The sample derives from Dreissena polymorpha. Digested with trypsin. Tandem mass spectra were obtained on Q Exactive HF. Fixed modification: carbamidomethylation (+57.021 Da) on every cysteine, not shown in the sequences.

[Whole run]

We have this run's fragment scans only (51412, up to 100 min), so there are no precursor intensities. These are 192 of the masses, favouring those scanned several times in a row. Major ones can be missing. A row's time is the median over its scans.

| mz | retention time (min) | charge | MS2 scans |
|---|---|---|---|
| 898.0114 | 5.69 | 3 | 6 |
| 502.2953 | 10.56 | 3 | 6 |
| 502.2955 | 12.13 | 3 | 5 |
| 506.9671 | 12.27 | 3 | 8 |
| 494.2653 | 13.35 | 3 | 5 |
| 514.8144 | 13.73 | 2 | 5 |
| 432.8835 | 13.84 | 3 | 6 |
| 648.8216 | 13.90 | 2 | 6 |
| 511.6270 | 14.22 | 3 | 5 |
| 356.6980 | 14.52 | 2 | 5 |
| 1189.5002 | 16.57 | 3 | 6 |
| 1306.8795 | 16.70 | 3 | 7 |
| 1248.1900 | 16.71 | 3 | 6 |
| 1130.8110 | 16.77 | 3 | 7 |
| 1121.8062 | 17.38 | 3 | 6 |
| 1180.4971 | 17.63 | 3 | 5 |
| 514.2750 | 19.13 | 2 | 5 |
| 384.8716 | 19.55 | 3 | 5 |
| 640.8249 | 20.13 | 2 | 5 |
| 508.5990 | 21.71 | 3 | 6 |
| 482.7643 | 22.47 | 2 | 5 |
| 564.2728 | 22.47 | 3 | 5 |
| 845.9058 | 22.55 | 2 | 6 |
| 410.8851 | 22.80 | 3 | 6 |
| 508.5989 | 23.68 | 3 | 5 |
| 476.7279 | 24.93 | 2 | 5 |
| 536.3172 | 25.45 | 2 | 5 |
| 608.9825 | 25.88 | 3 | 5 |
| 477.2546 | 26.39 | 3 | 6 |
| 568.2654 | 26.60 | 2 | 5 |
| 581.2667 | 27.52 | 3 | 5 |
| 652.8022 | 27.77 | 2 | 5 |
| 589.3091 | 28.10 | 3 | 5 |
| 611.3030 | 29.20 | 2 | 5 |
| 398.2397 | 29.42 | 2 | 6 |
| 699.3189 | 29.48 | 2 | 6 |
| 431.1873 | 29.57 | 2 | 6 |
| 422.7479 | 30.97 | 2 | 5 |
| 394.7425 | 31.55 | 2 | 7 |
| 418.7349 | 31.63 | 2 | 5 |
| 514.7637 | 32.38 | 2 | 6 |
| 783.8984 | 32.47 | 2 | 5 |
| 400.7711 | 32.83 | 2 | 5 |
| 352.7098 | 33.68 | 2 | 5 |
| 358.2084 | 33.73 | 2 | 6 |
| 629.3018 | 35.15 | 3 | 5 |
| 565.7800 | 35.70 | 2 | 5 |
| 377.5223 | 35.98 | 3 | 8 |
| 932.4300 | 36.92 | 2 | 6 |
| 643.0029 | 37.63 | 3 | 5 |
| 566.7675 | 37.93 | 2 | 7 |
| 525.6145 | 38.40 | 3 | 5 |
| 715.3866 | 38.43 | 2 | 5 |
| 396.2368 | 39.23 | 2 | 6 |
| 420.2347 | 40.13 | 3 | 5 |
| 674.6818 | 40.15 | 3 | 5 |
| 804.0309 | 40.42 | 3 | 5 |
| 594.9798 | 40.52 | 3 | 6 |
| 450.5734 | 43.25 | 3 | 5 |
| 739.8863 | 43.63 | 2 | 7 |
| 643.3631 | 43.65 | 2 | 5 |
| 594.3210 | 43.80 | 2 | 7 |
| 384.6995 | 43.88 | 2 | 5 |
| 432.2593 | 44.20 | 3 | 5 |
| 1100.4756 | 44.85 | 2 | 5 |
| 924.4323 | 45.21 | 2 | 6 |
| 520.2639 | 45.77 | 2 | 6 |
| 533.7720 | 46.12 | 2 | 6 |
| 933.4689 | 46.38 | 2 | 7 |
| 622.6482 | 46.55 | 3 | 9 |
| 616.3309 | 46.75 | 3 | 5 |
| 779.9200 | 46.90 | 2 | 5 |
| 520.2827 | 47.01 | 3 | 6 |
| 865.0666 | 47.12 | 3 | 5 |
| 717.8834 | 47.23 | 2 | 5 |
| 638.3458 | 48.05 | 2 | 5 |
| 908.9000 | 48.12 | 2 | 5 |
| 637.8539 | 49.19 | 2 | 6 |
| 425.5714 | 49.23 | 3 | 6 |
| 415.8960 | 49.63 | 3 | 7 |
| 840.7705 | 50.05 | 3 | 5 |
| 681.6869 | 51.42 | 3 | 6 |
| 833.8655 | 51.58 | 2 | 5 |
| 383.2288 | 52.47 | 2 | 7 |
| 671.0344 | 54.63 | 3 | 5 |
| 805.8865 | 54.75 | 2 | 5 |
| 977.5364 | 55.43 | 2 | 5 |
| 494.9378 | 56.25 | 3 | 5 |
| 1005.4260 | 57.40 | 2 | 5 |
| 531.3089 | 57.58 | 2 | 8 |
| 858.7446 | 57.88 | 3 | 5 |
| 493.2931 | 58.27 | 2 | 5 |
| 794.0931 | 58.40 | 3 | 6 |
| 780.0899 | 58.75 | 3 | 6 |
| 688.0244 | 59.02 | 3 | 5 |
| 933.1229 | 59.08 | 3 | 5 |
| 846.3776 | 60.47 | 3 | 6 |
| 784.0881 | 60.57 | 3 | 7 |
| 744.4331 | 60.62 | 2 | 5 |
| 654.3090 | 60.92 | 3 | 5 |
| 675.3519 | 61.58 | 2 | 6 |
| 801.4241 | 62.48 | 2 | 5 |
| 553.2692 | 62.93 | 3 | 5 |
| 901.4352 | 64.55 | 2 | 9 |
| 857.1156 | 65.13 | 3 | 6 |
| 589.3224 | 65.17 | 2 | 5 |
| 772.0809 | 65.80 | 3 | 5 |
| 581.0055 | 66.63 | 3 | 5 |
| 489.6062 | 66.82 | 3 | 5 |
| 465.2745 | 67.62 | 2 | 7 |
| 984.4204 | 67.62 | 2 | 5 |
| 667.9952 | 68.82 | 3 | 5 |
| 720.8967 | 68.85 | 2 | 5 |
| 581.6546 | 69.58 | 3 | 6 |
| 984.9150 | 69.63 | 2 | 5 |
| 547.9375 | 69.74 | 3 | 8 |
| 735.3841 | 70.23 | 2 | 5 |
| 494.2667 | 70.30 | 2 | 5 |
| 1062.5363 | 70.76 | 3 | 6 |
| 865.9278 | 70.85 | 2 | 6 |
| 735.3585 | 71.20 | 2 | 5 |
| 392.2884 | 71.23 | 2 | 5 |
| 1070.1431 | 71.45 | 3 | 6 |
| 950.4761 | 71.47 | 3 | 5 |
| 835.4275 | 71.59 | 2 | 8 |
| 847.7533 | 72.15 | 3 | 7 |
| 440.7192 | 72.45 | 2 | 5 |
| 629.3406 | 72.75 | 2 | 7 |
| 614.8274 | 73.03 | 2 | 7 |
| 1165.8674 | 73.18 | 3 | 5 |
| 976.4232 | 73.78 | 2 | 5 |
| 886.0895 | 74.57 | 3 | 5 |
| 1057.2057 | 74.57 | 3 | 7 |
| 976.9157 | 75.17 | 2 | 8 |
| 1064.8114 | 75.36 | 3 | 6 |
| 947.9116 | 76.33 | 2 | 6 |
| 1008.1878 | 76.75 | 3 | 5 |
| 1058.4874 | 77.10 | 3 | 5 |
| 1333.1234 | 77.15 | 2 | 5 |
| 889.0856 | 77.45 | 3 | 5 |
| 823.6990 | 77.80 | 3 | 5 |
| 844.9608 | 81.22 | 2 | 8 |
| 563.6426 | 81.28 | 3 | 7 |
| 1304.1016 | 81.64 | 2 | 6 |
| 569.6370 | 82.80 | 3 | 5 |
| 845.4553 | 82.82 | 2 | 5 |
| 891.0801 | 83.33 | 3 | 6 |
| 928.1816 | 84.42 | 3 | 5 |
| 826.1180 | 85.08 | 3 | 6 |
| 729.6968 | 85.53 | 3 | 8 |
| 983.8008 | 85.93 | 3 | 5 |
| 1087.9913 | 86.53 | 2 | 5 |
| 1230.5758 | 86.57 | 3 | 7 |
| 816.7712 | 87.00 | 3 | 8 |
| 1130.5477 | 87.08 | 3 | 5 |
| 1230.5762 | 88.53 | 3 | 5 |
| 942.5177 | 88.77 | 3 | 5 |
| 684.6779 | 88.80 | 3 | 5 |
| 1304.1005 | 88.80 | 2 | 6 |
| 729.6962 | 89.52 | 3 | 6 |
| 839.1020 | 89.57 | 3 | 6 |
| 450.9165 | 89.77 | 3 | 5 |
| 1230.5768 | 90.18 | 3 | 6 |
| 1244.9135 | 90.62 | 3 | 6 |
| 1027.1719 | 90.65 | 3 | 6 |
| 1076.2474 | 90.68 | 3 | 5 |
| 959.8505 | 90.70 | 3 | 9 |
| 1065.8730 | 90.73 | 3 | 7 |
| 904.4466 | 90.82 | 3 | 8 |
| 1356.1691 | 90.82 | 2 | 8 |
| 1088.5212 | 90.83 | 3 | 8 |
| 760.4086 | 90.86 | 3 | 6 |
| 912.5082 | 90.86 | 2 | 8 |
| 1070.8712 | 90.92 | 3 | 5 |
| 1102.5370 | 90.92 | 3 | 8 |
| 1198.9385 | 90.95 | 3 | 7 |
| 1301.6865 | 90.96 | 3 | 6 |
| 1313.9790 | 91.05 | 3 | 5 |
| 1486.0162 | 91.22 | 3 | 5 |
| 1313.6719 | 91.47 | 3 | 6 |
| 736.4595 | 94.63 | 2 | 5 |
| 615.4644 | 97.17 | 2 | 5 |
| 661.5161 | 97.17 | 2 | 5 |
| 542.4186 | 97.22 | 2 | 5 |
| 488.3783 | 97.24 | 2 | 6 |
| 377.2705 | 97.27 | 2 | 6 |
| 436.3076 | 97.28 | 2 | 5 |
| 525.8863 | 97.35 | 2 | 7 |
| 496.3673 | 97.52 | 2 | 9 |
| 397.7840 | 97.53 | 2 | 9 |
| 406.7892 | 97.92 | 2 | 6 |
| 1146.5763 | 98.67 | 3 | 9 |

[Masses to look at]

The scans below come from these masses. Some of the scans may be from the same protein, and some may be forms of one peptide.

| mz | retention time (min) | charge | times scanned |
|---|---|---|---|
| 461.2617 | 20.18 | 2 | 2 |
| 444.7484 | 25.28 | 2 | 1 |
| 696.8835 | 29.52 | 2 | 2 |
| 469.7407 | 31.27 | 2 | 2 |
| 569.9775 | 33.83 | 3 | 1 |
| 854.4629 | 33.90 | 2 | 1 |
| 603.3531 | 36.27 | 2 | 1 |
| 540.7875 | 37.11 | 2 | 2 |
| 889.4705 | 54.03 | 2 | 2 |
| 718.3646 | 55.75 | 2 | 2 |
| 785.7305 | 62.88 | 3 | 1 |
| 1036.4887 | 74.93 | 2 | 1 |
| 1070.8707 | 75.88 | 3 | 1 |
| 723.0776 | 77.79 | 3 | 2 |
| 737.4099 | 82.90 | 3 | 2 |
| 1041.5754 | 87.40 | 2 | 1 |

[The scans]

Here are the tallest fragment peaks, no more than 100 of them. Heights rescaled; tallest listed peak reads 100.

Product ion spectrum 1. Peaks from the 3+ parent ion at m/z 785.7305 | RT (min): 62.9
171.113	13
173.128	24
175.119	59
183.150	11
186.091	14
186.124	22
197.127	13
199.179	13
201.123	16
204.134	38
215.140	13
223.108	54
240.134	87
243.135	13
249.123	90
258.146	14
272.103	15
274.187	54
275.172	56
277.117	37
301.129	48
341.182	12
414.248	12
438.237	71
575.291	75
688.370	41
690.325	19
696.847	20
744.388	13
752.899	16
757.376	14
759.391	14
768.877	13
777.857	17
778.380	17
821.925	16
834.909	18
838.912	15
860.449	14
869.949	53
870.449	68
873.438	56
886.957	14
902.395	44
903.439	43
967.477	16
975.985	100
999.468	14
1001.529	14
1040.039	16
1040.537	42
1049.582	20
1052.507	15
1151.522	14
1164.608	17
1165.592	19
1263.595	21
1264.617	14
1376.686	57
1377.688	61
Peak labels:
ion	m/z
y2-H2O	186.124
y2	204.134
a2	249.123
y3-NH3	258.146
y3	275.172
b2	277.117
KPD internal	341.182
y4	438.237
y5	575.291
y6	688.370
b13++	777.857
y15++	869.949
y15++ isotope	870.449
b7-NH3	903.439
y17-NH3++	967.477
y17++	975.985
y18++	1040.039
y9	1049.582
y10	1164.608
Putative peptide: FEKPDFRAEADFTLIHYAGK (confidence 99%)
Source protein: Myosin motor domain-containing protein (DPMN_026642, A0A9D4RDQ0)

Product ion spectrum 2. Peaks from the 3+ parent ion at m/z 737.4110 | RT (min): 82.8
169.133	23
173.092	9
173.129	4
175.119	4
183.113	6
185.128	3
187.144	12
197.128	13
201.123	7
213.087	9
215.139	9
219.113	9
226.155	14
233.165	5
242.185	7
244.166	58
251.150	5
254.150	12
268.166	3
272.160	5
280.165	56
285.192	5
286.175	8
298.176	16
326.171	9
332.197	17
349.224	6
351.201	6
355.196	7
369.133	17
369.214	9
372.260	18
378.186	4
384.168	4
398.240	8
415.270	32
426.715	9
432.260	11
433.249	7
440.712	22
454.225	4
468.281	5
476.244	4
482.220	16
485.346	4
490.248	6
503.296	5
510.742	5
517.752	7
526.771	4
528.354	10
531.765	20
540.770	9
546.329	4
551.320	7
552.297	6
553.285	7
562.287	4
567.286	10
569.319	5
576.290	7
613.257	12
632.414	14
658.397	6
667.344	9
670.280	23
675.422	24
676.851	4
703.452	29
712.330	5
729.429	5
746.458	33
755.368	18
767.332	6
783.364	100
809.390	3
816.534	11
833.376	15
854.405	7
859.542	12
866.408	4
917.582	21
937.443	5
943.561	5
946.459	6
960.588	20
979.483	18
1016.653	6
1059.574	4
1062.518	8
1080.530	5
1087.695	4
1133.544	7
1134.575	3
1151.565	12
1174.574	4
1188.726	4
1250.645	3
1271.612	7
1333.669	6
Peak labels:
ion	m/z
PV-CO internal	169.133
TA internal	173.092
VT-CO internal	173.129
VT-H2O internal	183.113
LA internal	185.128
TL-CO internal	187.144
PV internal	197.128
VT internal	201.123
TL internal	215.139
AF internal	219.113
y2-H2O	226.155
y2	244.166
HL internal	251.150
VTA-H2O internal	254.150
GLP internal	268.166
VTA internal	272.160
PVT-H2O internal	280.165
LK[Carbamyl] internal	285.192
TLA internal	286.175
PVT internal	298.176
LAF internal	332.197
b3	369.133
PVTA internal	369.214
y3-NH3	398.240
y3	415.270
FLK[Carbamyl] internal	432.260
b8++	440.712
a4	454.225
PVTAV internal	468.281
b4	482.220
b9++	490.248
AFLK[Carbamyl] internal	503.296
y4	528.354
b10-H2O++	531.765
b10++	540.770
b11-H2O++	567.286
b11++	576.290
b5	613.257
y5-NH3	658.397
b13-H2O++	667.344
b6	670.280
y5	675.422
y6-NH3	729.429
y6	746.458
a7	755.368
b7	783.364
y7	859.542
y8-NH3	943.561
y8	960.588
b9	979.483
b10-H2O	1062.518
b10	1080.530
b11-H2O	1133.544
b11	1151.565
b12	1250.645
b13-H2O	1333.669
Putative peptide: ACHLMGLPVTAVTLAFLK[Carbamyl]PK (confidence 90%)
Source protein: Myosin motor domain-containing protein (DPMN_026642, A0A9D4RDQ0)

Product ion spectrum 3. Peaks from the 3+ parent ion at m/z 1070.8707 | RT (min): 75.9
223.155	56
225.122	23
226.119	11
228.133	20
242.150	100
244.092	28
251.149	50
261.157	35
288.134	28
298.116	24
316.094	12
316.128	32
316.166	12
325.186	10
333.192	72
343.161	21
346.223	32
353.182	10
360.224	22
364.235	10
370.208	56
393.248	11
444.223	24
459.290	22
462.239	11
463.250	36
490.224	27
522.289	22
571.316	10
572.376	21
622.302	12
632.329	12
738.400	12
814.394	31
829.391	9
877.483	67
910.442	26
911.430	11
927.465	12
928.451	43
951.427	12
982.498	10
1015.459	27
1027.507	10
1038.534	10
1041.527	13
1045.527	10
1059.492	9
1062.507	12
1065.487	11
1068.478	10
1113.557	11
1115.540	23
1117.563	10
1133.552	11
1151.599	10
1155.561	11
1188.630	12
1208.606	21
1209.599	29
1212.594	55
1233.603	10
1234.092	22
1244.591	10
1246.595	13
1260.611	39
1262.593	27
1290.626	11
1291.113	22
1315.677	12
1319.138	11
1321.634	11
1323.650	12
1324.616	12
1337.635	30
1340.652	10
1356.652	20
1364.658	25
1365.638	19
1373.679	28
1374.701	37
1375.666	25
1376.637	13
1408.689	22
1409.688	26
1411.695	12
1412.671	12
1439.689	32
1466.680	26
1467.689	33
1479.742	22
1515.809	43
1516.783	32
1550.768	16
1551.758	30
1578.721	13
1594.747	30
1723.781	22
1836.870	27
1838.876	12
Peak labels:
ion	m/z
b2-NH3	225.122
b2	242.150
y2-NH3	316.166
y2	333.192
b3-NH3	353.182
b3	370.208
y3-H2O	444.223
y3	462.239
b10-NH3++	622.302
y5	632.329
y14-NH3++	910.442
b15-NH3++	928.451
b8	982.498
y8	1045.527
b9	1113.557
y9	1208.606
y9 isotope	1209.599
y19++	1233.603
b10	1260.611
y20++	1290.626
y10	1337.635
b11-NH3	1356.652
b11	1373.679
b22++	1374.701
y22-H2O++	1411.695
y11	1466.680
y11 isotope	1467.689
y12	1594.747
y13	1723.781
y14	1836.870
Putative peptide: LQQLFNHTMFILEQEEYQREGIEWK at M+1 (confidence 90%)
Source protein: Myosin motor domain-containing protein (DPMN_026642, A0A9D4RDQ0)

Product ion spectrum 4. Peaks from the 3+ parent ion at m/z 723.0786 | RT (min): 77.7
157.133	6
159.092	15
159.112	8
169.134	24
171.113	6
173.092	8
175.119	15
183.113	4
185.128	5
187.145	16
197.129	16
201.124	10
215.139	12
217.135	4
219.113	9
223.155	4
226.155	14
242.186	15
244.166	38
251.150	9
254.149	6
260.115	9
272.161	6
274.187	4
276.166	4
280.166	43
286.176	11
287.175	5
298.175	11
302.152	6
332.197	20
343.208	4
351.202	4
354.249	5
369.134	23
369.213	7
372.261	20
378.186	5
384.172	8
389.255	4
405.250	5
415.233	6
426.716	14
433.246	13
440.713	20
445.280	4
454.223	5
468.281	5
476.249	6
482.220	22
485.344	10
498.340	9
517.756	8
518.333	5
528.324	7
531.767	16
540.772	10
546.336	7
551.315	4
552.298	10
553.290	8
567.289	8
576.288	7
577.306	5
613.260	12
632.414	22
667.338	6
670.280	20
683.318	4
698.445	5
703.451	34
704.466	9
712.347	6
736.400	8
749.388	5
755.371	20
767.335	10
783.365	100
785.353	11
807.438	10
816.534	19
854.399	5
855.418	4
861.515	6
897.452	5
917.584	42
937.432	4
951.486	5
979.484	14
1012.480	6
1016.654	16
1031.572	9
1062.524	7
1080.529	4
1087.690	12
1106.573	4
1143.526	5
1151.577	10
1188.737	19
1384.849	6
Against scan 2, this peptide measures about 43.00 Da lighter. Shared peaks include that scan's b7, b8++, b9, b10, b10++, b11, b11++ and y2. Moved by the same mass: that scan's y5 to 632.414, y6 to 703.451, y7 to 816.534, y8 to 917.584.
Peak labels:
ion	m/z
LA-CO internal	157.133
PV-CO internal	169.134
GL internal	171.113
TA internal	173.092
VT-H2O internal	183.113
LA internal	185.128
TL-CO internal	187.145
PV internal	197.129
VT internal	201.124
TL internal	215.139
AF internal	219.113
HL-CO internal	223.155
y2-H2O	226.155
LK internal	242.186
y2	244.166
HL internal	251.150
VTA-H2O internal	254.149
VTA internal	272.161
PVT-H2O internal	280.166
TLA internal	286.176
PVT internal	298.175
LMG internal	302.152
LAF internal	332.197
y3-H2O	354.249
b3	369.134
PVTA internal	369.213
y3	372.261
FLK internal	389.255
TLAF internal	433.246
b8++	440.713
LAFL internal	445.280
a4	454.223
PVTAV internal	468.281
b4	482.220
y4	485.344
b10-H2O++	531.767
b10++	540.772
b11-H2O++	567.289
b11++	576.288
b5	613.260
y5	632.414
b13-H2O++	667.338
b6	670.280
y6	703.451
a7	755.371
b7	783.365
y7	816.534
y8	917.584
a9	951.486
b9	979.484
y9	1016.654
b10-H2O	1062.524
b10	1080.529
y10	1087.690
b11	1151.577
y11	1188.737
y13	1384.849
Putative peptide: ACHLMGLPVTAVTLAFLKPK (confidence 99%)
Source protein: Myosin motor domain-containing protein (DPMN_026642, A0A9D4RDQ0)

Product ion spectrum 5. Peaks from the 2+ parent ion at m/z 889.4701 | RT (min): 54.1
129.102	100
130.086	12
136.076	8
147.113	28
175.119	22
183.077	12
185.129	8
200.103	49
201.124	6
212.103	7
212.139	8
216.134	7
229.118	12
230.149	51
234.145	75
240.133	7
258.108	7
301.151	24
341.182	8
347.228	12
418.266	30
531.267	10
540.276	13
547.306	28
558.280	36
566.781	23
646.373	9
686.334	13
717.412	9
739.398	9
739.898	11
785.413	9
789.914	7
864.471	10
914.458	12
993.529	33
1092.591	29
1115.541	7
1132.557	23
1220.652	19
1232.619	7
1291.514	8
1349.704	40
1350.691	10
Peak labels:
ion	m/z
y1-H2O	129.102
y1-NH3	130.086
y1	147.113
b2-NH3	183.077
AI internal	185.129
b2	200.103
IS internal	201.124
TK-H2O internal	212.139
y2-H2O	216.134
VE internal	229.118
TK internal	230.149
y2	234.145
EQ internal	258.108
b3	301.151
y3	347.228
y4	418.266
b9++	531.267
b5-H2O	540.276
y5	547.306
b5	558.280
b10++	566.781
y6	646.373
y7	717.412
y13++	739.398
y13++ isotope	739.898
b7	785.413
y14++	789.914
y8	864.471
b8	914.458
y9	993.529
y10	1092.591
b10-NH3	1115.541
b10	1132.557
y11	1220.652
y12	1349.704
Putative peptide: AQTKEQVEFAVEAISK (confidence 99%)
Source protein: Myosin motor domain-containing protein (DPMN_026642, A0A9D4RDQ0)

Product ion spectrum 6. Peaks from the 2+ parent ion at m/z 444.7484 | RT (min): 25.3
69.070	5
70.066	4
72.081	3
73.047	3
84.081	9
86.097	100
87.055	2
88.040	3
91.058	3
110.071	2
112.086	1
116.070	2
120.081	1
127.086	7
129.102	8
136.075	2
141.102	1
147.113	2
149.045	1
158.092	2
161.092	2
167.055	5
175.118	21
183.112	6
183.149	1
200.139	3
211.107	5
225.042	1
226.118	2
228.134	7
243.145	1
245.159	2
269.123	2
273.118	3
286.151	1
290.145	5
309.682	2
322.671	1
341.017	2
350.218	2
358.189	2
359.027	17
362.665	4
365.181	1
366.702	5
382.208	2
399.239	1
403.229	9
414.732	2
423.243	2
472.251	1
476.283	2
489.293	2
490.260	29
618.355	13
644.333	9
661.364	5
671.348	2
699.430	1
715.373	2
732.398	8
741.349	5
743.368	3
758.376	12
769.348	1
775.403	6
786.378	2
Peak labels:
ion	m/z
immonium L/I	86.097
immonium N	87.055
immonium D	88.040
immonium R-NH3	112.086
y1-NH3	158.092
y1	175.118
a2	200.139
b2-NH3	211.107
b2	228.134
y2-NH3	273.118
NK[Carbamyl] internal	286.151
y2	290.145
y5-NH3++	322.671
b3-NH3	382.208
y3	403.229
y4-H2O	472.251
y4	490.260
y5-NH3	644.333
y5	661.364
y6-NH3	758.376
y6	775.403
Putative peptide: INK[Carbamyl]SLDR (confidence 85%)
Source protein: Myosin motor domain-containing protein (DPMN_026642, A0A9D4RDQ0)

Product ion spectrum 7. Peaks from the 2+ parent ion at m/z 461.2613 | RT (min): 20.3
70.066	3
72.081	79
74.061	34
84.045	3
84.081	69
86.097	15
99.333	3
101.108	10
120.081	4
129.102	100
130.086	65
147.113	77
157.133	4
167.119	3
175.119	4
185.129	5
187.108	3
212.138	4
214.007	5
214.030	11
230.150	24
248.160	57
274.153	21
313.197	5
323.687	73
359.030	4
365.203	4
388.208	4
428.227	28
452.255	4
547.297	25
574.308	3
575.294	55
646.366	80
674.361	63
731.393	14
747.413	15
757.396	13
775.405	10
Peak labels:
ion	m/z
immonium V	72.081
immonium T	74.061
immonium K-NH3	84.081
immonium K	101.108
immonium F	120.081
a2	129.102
y1-NH3	130.086
y1	147.113
y2-H2O	230.150
y2	248.160
b3	313.197
b7++	388.208
b4	428.227
precursor-H2O++	452.255
a5	547.297
b5	575.294
a6	646.366
b6	674.361
y6-H2O	747.413
b7-H2O	757.396
b7	775.405
Putative peptide: VGRDFVTK (confidence 95%)
Source protein: Myosin motor domain-containing protein (DPMN_026642, A0A9D4RDQ0)

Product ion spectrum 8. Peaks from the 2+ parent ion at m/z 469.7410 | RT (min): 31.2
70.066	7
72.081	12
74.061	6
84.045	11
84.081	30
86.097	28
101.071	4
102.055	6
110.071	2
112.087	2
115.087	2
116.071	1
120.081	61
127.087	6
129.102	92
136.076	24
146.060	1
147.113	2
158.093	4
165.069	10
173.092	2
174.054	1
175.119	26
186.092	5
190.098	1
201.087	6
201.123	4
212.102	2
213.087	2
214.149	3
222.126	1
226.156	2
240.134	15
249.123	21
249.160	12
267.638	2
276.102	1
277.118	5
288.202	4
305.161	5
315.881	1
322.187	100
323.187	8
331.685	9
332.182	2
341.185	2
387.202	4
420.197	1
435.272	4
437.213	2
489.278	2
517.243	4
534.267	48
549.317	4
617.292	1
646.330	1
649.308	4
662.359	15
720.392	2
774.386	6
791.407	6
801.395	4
Relative to scan 1, the neutral mass is about 1416.70 Da lighter. The peaks in common include scan 1's b2. Moved by the same mass, divided by the ion's charge: that scan's y17++ to 267.638 (y4++ here), y18++ to 331.685 (y5++ here).
Peak labels:
ion	m/z
immonium P	70.066
immonium E-H2O	84.045
immonium K-NH3	84.081
immonium E	102.055
immonium R-NH3	112.087
immonium F	120.081
y1-NH3	158.093
y1	175.119
PD internal	213.087
KP internal	226.156
a2	249.123
y4++	267.638
b2	277.118
y2-NH3	305.161
y2	322.187
y5++	331.685
KPD internal	341.185
b3-H2O	387.202
y3	437.213
y4-NH3	517.243
y4	534.267
b5	617.292
y5	662.359
y6	791.407
Putative peptide: FEKPDFR (confidence 99%)
Source protein: Myosin motor domain-containing protein (DPMN_026642, A0A9D4RDQ0)

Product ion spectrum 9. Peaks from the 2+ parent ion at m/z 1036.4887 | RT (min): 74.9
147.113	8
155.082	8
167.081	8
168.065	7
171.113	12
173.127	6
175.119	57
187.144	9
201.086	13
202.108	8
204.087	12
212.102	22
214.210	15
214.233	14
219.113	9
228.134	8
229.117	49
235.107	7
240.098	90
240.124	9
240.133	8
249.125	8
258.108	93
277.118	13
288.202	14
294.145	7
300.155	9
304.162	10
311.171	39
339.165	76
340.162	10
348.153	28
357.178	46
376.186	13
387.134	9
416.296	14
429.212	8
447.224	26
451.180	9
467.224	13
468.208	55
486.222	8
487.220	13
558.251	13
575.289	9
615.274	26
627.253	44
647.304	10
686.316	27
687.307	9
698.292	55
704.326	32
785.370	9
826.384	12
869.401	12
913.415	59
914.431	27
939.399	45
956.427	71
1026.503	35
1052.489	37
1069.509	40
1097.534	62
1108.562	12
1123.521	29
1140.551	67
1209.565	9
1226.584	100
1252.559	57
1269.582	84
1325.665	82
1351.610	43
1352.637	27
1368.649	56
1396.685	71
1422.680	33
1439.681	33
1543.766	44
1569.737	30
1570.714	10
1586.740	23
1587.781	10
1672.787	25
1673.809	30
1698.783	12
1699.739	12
Peak labels:
ion	m/z
AV internal	171.113
y1	175.119
EA internal	201.086
FA internal	219.113
QV internal	228.134
VE internal	229.117
b2-H2O	240.098
EF-CO internal	249.125
b2	258.108
EF internal	277.118
AVE internal	300.155
y2	304.162
b3-H2O	339.165
EFA internal	348.153
b3	357.178
VEF internal	376.186
VEFA internal	447.224
y3	467.224
b4-H2O	468.208
b4	486.222
b5-H2O	615.274
y4	627.253
b6-H2O	686.316
b6-NH3	687.307
y5	698.292
b6	704.326
b7-H2O	785.370
y6	869.401
b8-H2O	914.431
y7-NH3	939.399
y7	956.427
y8-NH3	1052.489
y8	1069.509
y9-NH3	1123.521
y9	1140.551
y10-NH3	1252.559
y10	1269.582
y11-NH3	1351.610
y11	1368.649
y12-NH3	1422.680
y12	1439.681
y13-NH3	1569.737
y13	1586.740
y14-NH3	1698.783
Putative peptide: EQVEFAVEAISK[Carbamyl]ACYER (confidence 90%)
Source protein: Myosin motor domain-containing protein (DPMN_026642, A0A9D4RDQ0)

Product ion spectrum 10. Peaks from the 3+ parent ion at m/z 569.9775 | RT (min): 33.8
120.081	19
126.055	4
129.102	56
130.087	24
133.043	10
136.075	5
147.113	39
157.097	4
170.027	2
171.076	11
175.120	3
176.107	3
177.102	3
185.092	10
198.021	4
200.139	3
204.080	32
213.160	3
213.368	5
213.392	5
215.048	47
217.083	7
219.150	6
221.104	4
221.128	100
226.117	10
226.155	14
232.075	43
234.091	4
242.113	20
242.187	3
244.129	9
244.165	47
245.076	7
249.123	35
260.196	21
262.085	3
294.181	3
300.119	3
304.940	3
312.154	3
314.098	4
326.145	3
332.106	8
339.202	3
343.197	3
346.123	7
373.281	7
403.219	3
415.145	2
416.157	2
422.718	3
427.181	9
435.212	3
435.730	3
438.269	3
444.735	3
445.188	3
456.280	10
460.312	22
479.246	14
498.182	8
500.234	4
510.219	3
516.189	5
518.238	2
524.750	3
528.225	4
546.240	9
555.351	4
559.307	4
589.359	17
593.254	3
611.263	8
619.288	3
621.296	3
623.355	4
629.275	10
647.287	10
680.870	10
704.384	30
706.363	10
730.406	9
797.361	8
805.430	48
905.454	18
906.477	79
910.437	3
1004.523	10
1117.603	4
Peak labels:
ion	m/z
immonium F	120.081
y1-H2O	129.102
y1-NH3	130.087
y1	147.113
a2	221.128
y2-H2O	226.155
y2	244.165
b2	249.123
HST internal	326.145
VDK internal	343.197
VDKL internal	456.280
y10++	559.307
y11++	623.355
y12++	680.870
y6	706.363
y13++	730.406
y8	905.454
y9	1004.523
y10	1117.603
Putative peptide: TFVDKLVAQHSTHPK (confidence 99%)
Source protein: Myosin motor domain-containing protein (DPMN_026642, A0A9D4RDQ0)

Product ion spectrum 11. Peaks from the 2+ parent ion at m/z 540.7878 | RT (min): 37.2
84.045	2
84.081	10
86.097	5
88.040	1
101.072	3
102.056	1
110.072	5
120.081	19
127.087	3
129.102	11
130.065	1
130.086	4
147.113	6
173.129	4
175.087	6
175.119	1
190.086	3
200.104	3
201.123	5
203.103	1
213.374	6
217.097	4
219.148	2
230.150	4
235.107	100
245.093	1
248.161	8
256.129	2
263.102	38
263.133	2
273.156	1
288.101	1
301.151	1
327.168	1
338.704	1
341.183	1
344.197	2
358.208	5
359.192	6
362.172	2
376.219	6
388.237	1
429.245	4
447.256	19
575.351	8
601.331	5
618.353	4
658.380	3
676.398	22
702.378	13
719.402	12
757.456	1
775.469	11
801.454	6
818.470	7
Peak labels:
ion	m/z
immonium Q-NH3	84.045
immonium K-NH3	84.081
a1	88.040
immonium Q	101.072
immonium F	120.081
y1-H2O	129.102
y1-NH3	130.086
y1	147.113
VT-CO internal	173.129
AQ internal	200.104
VT internal	201.123
y2-H2O	230.150
a2	235.107
b2-H2O	245.093
y2	248.161
b2	263.102
TK[Carbamyl] internal	273.156
AQT internal	301.151
y3-H2O	358.208
y3-NH3	359.192
b3	362.172
y3	376.219
y4-H2O	429.245
y4	447.256
y5-NH3	601.331
y5	618.353
y6-NH3	702.378
y6	719.402
y7-NH3	801.454
y7	818.470
Putative peptide: DFVTK[Carbamyl]AQTK (confidence 90%)
Source protein: Myosin motor domain-containing protein (DPMN_026642, A0A9D4RDQ0)

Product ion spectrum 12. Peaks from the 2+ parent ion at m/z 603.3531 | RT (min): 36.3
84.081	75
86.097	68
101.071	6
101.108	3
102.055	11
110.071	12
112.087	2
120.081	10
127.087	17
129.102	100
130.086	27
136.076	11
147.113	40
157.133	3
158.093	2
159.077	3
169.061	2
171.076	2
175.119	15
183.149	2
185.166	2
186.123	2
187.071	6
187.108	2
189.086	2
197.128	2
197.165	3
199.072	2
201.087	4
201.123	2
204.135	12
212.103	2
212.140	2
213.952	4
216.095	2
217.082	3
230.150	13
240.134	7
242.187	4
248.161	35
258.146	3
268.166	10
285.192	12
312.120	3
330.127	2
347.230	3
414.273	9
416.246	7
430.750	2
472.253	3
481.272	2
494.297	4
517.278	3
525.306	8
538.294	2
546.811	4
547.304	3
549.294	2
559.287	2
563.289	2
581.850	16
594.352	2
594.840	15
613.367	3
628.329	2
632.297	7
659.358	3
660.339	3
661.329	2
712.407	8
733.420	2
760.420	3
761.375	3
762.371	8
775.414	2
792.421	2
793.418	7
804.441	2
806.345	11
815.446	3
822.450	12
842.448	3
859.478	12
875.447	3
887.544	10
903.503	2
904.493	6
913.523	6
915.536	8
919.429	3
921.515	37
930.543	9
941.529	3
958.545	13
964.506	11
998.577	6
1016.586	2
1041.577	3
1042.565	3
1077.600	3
Against scan 7, the neutral mass is about 284.18 Da heavier. Recurring here: that scan's y1 and y2. Shifted by that mass: that scan's b4 to 712.407 (b6 here), b5 to 859.478 (b7 here), b6 to 958.545 (b8 here).
Peak labels:
ion	m/z
immonium K-NH3	84.081
immonium L/I	86.097
immonium K	101.108
immonium R-NH3	112.087
immonium F	120.081
y1-H2O	129.102
y1-NH3	130.086
y1	147.113
VT internal	201.123
y2-H2O	230.150
y2	248.161
b2-NH3	268.166
b2	285.192
y3	347.230
y4	494.297
y9-NH3++	538.294
y9++	546.811
precursor-H2O++	594.352
precursor-NH3++	594.840
b6	712.407
y7-H2O	804.441
y7	822.450
b7-NH3	842.448
b7	859.478
y8-H2O	903.503
y8-NH3	904.493
y8	921.515
b8-NH3	941.529
b8	958.545
b9-H2O	1041.577
b9-NH3	1042.565
Putative peptide: IK[Carbamyl]VGRDFVTK (confidence 80%) or [Carbamyl]-IKVGRDFVTK (confidence 10%)
Too few site-determining ions to place the modification firmly.
Source protein: Myosin motor domain-containing protein (DPMN_026642, A0A9D4RDQ0)

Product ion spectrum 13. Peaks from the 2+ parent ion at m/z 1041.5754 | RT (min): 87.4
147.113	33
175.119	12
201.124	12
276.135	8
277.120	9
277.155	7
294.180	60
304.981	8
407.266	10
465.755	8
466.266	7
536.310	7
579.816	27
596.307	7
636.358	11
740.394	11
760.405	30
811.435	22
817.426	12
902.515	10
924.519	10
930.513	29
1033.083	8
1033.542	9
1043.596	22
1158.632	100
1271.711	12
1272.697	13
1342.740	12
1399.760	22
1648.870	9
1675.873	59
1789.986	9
Peak labels:
ion	m/z
y1	147.113
AGF internal	276.135
FE internal	277.120
y2-NH3	277.155
y2	294.180
y3	407.266
b9++	465.755
y4	536.310
b11++	579.816
b12++	636.358
y6	740.394
b7	760.405
y7	811.435
b8	817.426
a9	902.515
y8	924.519
b9	930.513
b10	1043.596
b11	1158.632
b12	1271.711
b13	1342.740
b14	1399.760
b16	1675.873
Putative peptide: RQGASFIGILDIAGFEIFK (confidence 99%)
Source protein: Myosin motor domain-containing protein (DPMN_026642, A0A9D4RDQ0)

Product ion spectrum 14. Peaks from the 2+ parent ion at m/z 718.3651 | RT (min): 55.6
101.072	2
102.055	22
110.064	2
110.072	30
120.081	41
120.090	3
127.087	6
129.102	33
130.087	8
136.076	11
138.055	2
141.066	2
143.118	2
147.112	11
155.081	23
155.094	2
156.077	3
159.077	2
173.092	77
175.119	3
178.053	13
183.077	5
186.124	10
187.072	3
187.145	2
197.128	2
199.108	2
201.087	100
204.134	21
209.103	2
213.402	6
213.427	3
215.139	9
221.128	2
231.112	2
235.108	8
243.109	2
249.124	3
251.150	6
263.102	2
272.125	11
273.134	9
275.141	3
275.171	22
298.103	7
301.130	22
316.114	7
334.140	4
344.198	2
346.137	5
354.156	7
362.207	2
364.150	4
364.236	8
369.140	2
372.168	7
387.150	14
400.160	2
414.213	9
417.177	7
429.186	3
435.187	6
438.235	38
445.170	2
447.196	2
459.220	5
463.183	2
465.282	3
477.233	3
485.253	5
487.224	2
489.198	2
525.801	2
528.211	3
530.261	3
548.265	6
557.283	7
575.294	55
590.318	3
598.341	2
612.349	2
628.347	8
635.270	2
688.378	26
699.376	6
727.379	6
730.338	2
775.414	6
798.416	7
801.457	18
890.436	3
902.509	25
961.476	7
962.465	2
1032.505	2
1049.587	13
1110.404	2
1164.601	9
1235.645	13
Relative to scan 1, the neutral mass is about 919.45 Da lighter. Shared peaks include that scan's y2, y3, y4, y5, y6, y9 and y10.
Peak labels:
ion	m/z
immonium E	102.055
immonium H	110.072
immonium F	120.081
y1-H2O	129.102
y1-NH3	130.087
immonium Y	136.076
y1	147.112
AD-CO internal	159.077
a2	173.092
b2-H2O	183.077
y2-H2O	186.124
AD internal	187.072
TL-CO internal	187.145
TL-H2O internal	197.128
b2	201.087
y2	204.134
TL internal	215.139
FT-CO internal	221.128
FT-H2O internal	231.112
YA internal	235.108
FT internal	249.124
IH internal	251.150
DF internal	263.102
b3	272.125
HY-CO internal	273.134
y3	275.171
EAD-H2O internal	298.103
HY internal	301.130
EAD internal	316.114
ADF internal	334.140
FTL-H2O internal	344.198
DFT-H2O internal	346.137
FTL internal	362.207
DFT internal	364.150
LIH internal	364.236
b4-H2O	369.140
HYA internal	372.168
b4	387.150
IHY internal	414.213
HYAG internal	429.186
ADFT internal	435.187
y4	438.235
EADF internal	463.183
TLIH internal	465.282
DFTL internal	477.233
IHYA internal	485.253
y5	575.294
b6	635.270
y6	688.378
b7-H2O	730.338
y7	801.457
y8	902.509
y9	1049.587
y10	1164.601
y11	1235.645
Putative peptide: AEADFTLIHYAGK (confidence 99%)
Source protein: Myosin motor domain-containing protein (DPMN_026642, A0A9D4RDQ0)

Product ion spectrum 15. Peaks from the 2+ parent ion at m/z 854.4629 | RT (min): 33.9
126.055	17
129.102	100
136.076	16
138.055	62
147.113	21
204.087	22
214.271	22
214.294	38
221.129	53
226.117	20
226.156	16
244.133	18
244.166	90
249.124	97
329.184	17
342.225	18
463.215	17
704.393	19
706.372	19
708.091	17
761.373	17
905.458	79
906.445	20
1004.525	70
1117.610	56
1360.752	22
Same neutral mass as scan 10, in a different charge state and at about the same time. The peaks in common include that scan's b2, y1, y2, y6, y8, y9 and y10.
Peak labels:
ion	m/z
y1-H2O	129.102
y1	147.113
a2	221.129
y2-H2O	226.156
y2	244.166
b2	249.124
b4	463.215
b6	704.393
y6	706.372
y8	905.458
y9	1004.525
y10	1117.610
y12	1360.752
Putative peptide: TFVDKLVAQHSTHPK (confidence 99%)
Source protein: Myosin motor domain-containing protein (DPMN_026642, A0A9D4RDQ0)

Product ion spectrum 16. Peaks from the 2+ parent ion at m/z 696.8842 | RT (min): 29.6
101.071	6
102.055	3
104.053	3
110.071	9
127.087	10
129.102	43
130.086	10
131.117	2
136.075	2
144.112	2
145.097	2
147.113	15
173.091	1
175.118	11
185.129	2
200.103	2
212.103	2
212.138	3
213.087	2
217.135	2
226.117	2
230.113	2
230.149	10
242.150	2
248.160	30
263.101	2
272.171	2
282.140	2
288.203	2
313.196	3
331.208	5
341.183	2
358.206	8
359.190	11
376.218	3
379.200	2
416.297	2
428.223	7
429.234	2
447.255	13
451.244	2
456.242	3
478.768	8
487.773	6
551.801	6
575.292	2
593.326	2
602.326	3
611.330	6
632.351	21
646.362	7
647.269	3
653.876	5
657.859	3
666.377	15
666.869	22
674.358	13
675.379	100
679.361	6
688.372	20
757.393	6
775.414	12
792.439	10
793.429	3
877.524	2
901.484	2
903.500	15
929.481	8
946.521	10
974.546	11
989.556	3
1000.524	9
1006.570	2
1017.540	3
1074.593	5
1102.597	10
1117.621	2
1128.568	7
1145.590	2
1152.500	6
Against scan 11, this peptide measures about 312.19 Da heavier. The peaks in common include that scan's y1, y2, y3 and y4. Moved by the same mass: scan 11's b2 to 575.292 (b5 here), b3 to 674.358 (b6 here).
Peak labels:
ion	m/z
immonium Q	101.071
a2	129.102
y1-NH3	130.086
y1	147.113
y2-H2O	230.149
y2	248.160
b3	313.196
y3-H2O	358.206
y3-NH3	359.190
y3	376.218
b7-H2O++	379.200
b4	428.223
y4	447.255
b5	575.292
a6	646.362
b6	674.358
precursor-NH3++	688.372
b7-H2O	757.393
b7	775.414
b8-NH3	929.481
b8	946.521
a9	989.556
b9-NH3	1000.524
b9	1017.540
b10-NH3	1128.568
b10	1145.590
Putative peptide: VGRDFVTK[Carbamyl]AQTK (confidence 90%)
Source protein: Myosin motor domain-containing protein (DPMN_026642, A0A9D4RDQ0)

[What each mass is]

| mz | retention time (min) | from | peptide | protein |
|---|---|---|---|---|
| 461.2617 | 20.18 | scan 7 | VGRDFVTK | Myosin motor domain-containing protein (A0A9D4RDQ0) |
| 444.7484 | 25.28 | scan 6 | INK[Carbamyl]SLDR | Myosin motor domain-containing protein (A0A9D4RDQ0) |
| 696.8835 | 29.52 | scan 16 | VGRDFVTK[Carbamyl]AQTK | Myosin motor domain-containing protein (A0A9D4RDQ0) |
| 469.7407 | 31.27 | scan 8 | FEKPDFR | Myosin motor domain-containing protein (A0A9D4RDQ0) |
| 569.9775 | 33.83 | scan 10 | TFVDKLVAQHSTHPK | Myosin motor domain-containing protein (A0A9D4RDQ0) |
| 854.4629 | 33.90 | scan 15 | TFVDKLVAQHSTHPK | Myosin motor domain-containing protein (A0A9D4RDQ0) |
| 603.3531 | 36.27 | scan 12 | IK[Carbamyl]VGRDFVTK (site uncertain) | Myosin motor domain-containing protein (A0A9D4RDQ0) |
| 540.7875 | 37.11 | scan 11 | DFVTK[Carbamyl]AQTK | Myosin motor domain-containing protein (A0A9D4RDQ0) |
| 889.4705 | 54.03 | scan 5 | AQTKEQVEFAVEAISK | Myosin motor domain-containing protein (A0A9D4RDQ0) |
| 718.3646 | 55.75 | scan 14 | AEADFTLIHYAGK | Myosin motor domain-containing protein (A0A9D4RDQ0) |
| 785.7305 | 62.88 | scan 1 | FEKPDFRAEADFTLIHYAGK | Myosin motor domain-containing protein (A0A9D4RDQ0) |
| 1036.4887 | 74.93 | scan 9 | EQVEFAVEAISK[Carbamyl]ACYER | Myosin motor domain-containing protein (A0A9D4RDQ0) |
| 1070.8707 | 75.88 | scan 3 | LQQLFNHTMFILEQEEYQREGIEWK at M+1 | Myosin motor domain-containing protein (A0A9D4RDQ0) |
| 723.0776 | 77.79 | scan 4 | ACHLMGLPVTAVTLAFLKPK | Myosin motor domain-containing protein (A0A9D4RDQ0) |
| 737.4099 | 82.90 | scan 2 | ACHLMGLPVTAVTLAFLK[Carbamyl]PK | Myosin motor domain-containing protein (A0A9D4RDQ0) |
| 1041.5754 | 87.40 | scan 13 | RQGASFIGILDIAGFEIFK | Myosin motor domain-containing protein (A0A9D4RDQ0) |

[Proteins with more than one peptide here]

- Scans 1, 2, 3, 4, 5, 6, 7, 8, 9, 10, 11, 12, 13, 14, 15 and 16: 14 peptides of Myosin motor domain-containing protein (DPMN_026642, A0A9D4RDQ0). These scans cover residues 282-332, 341-347, 350-368, 384-408 and 446-480 of its 1856 residues.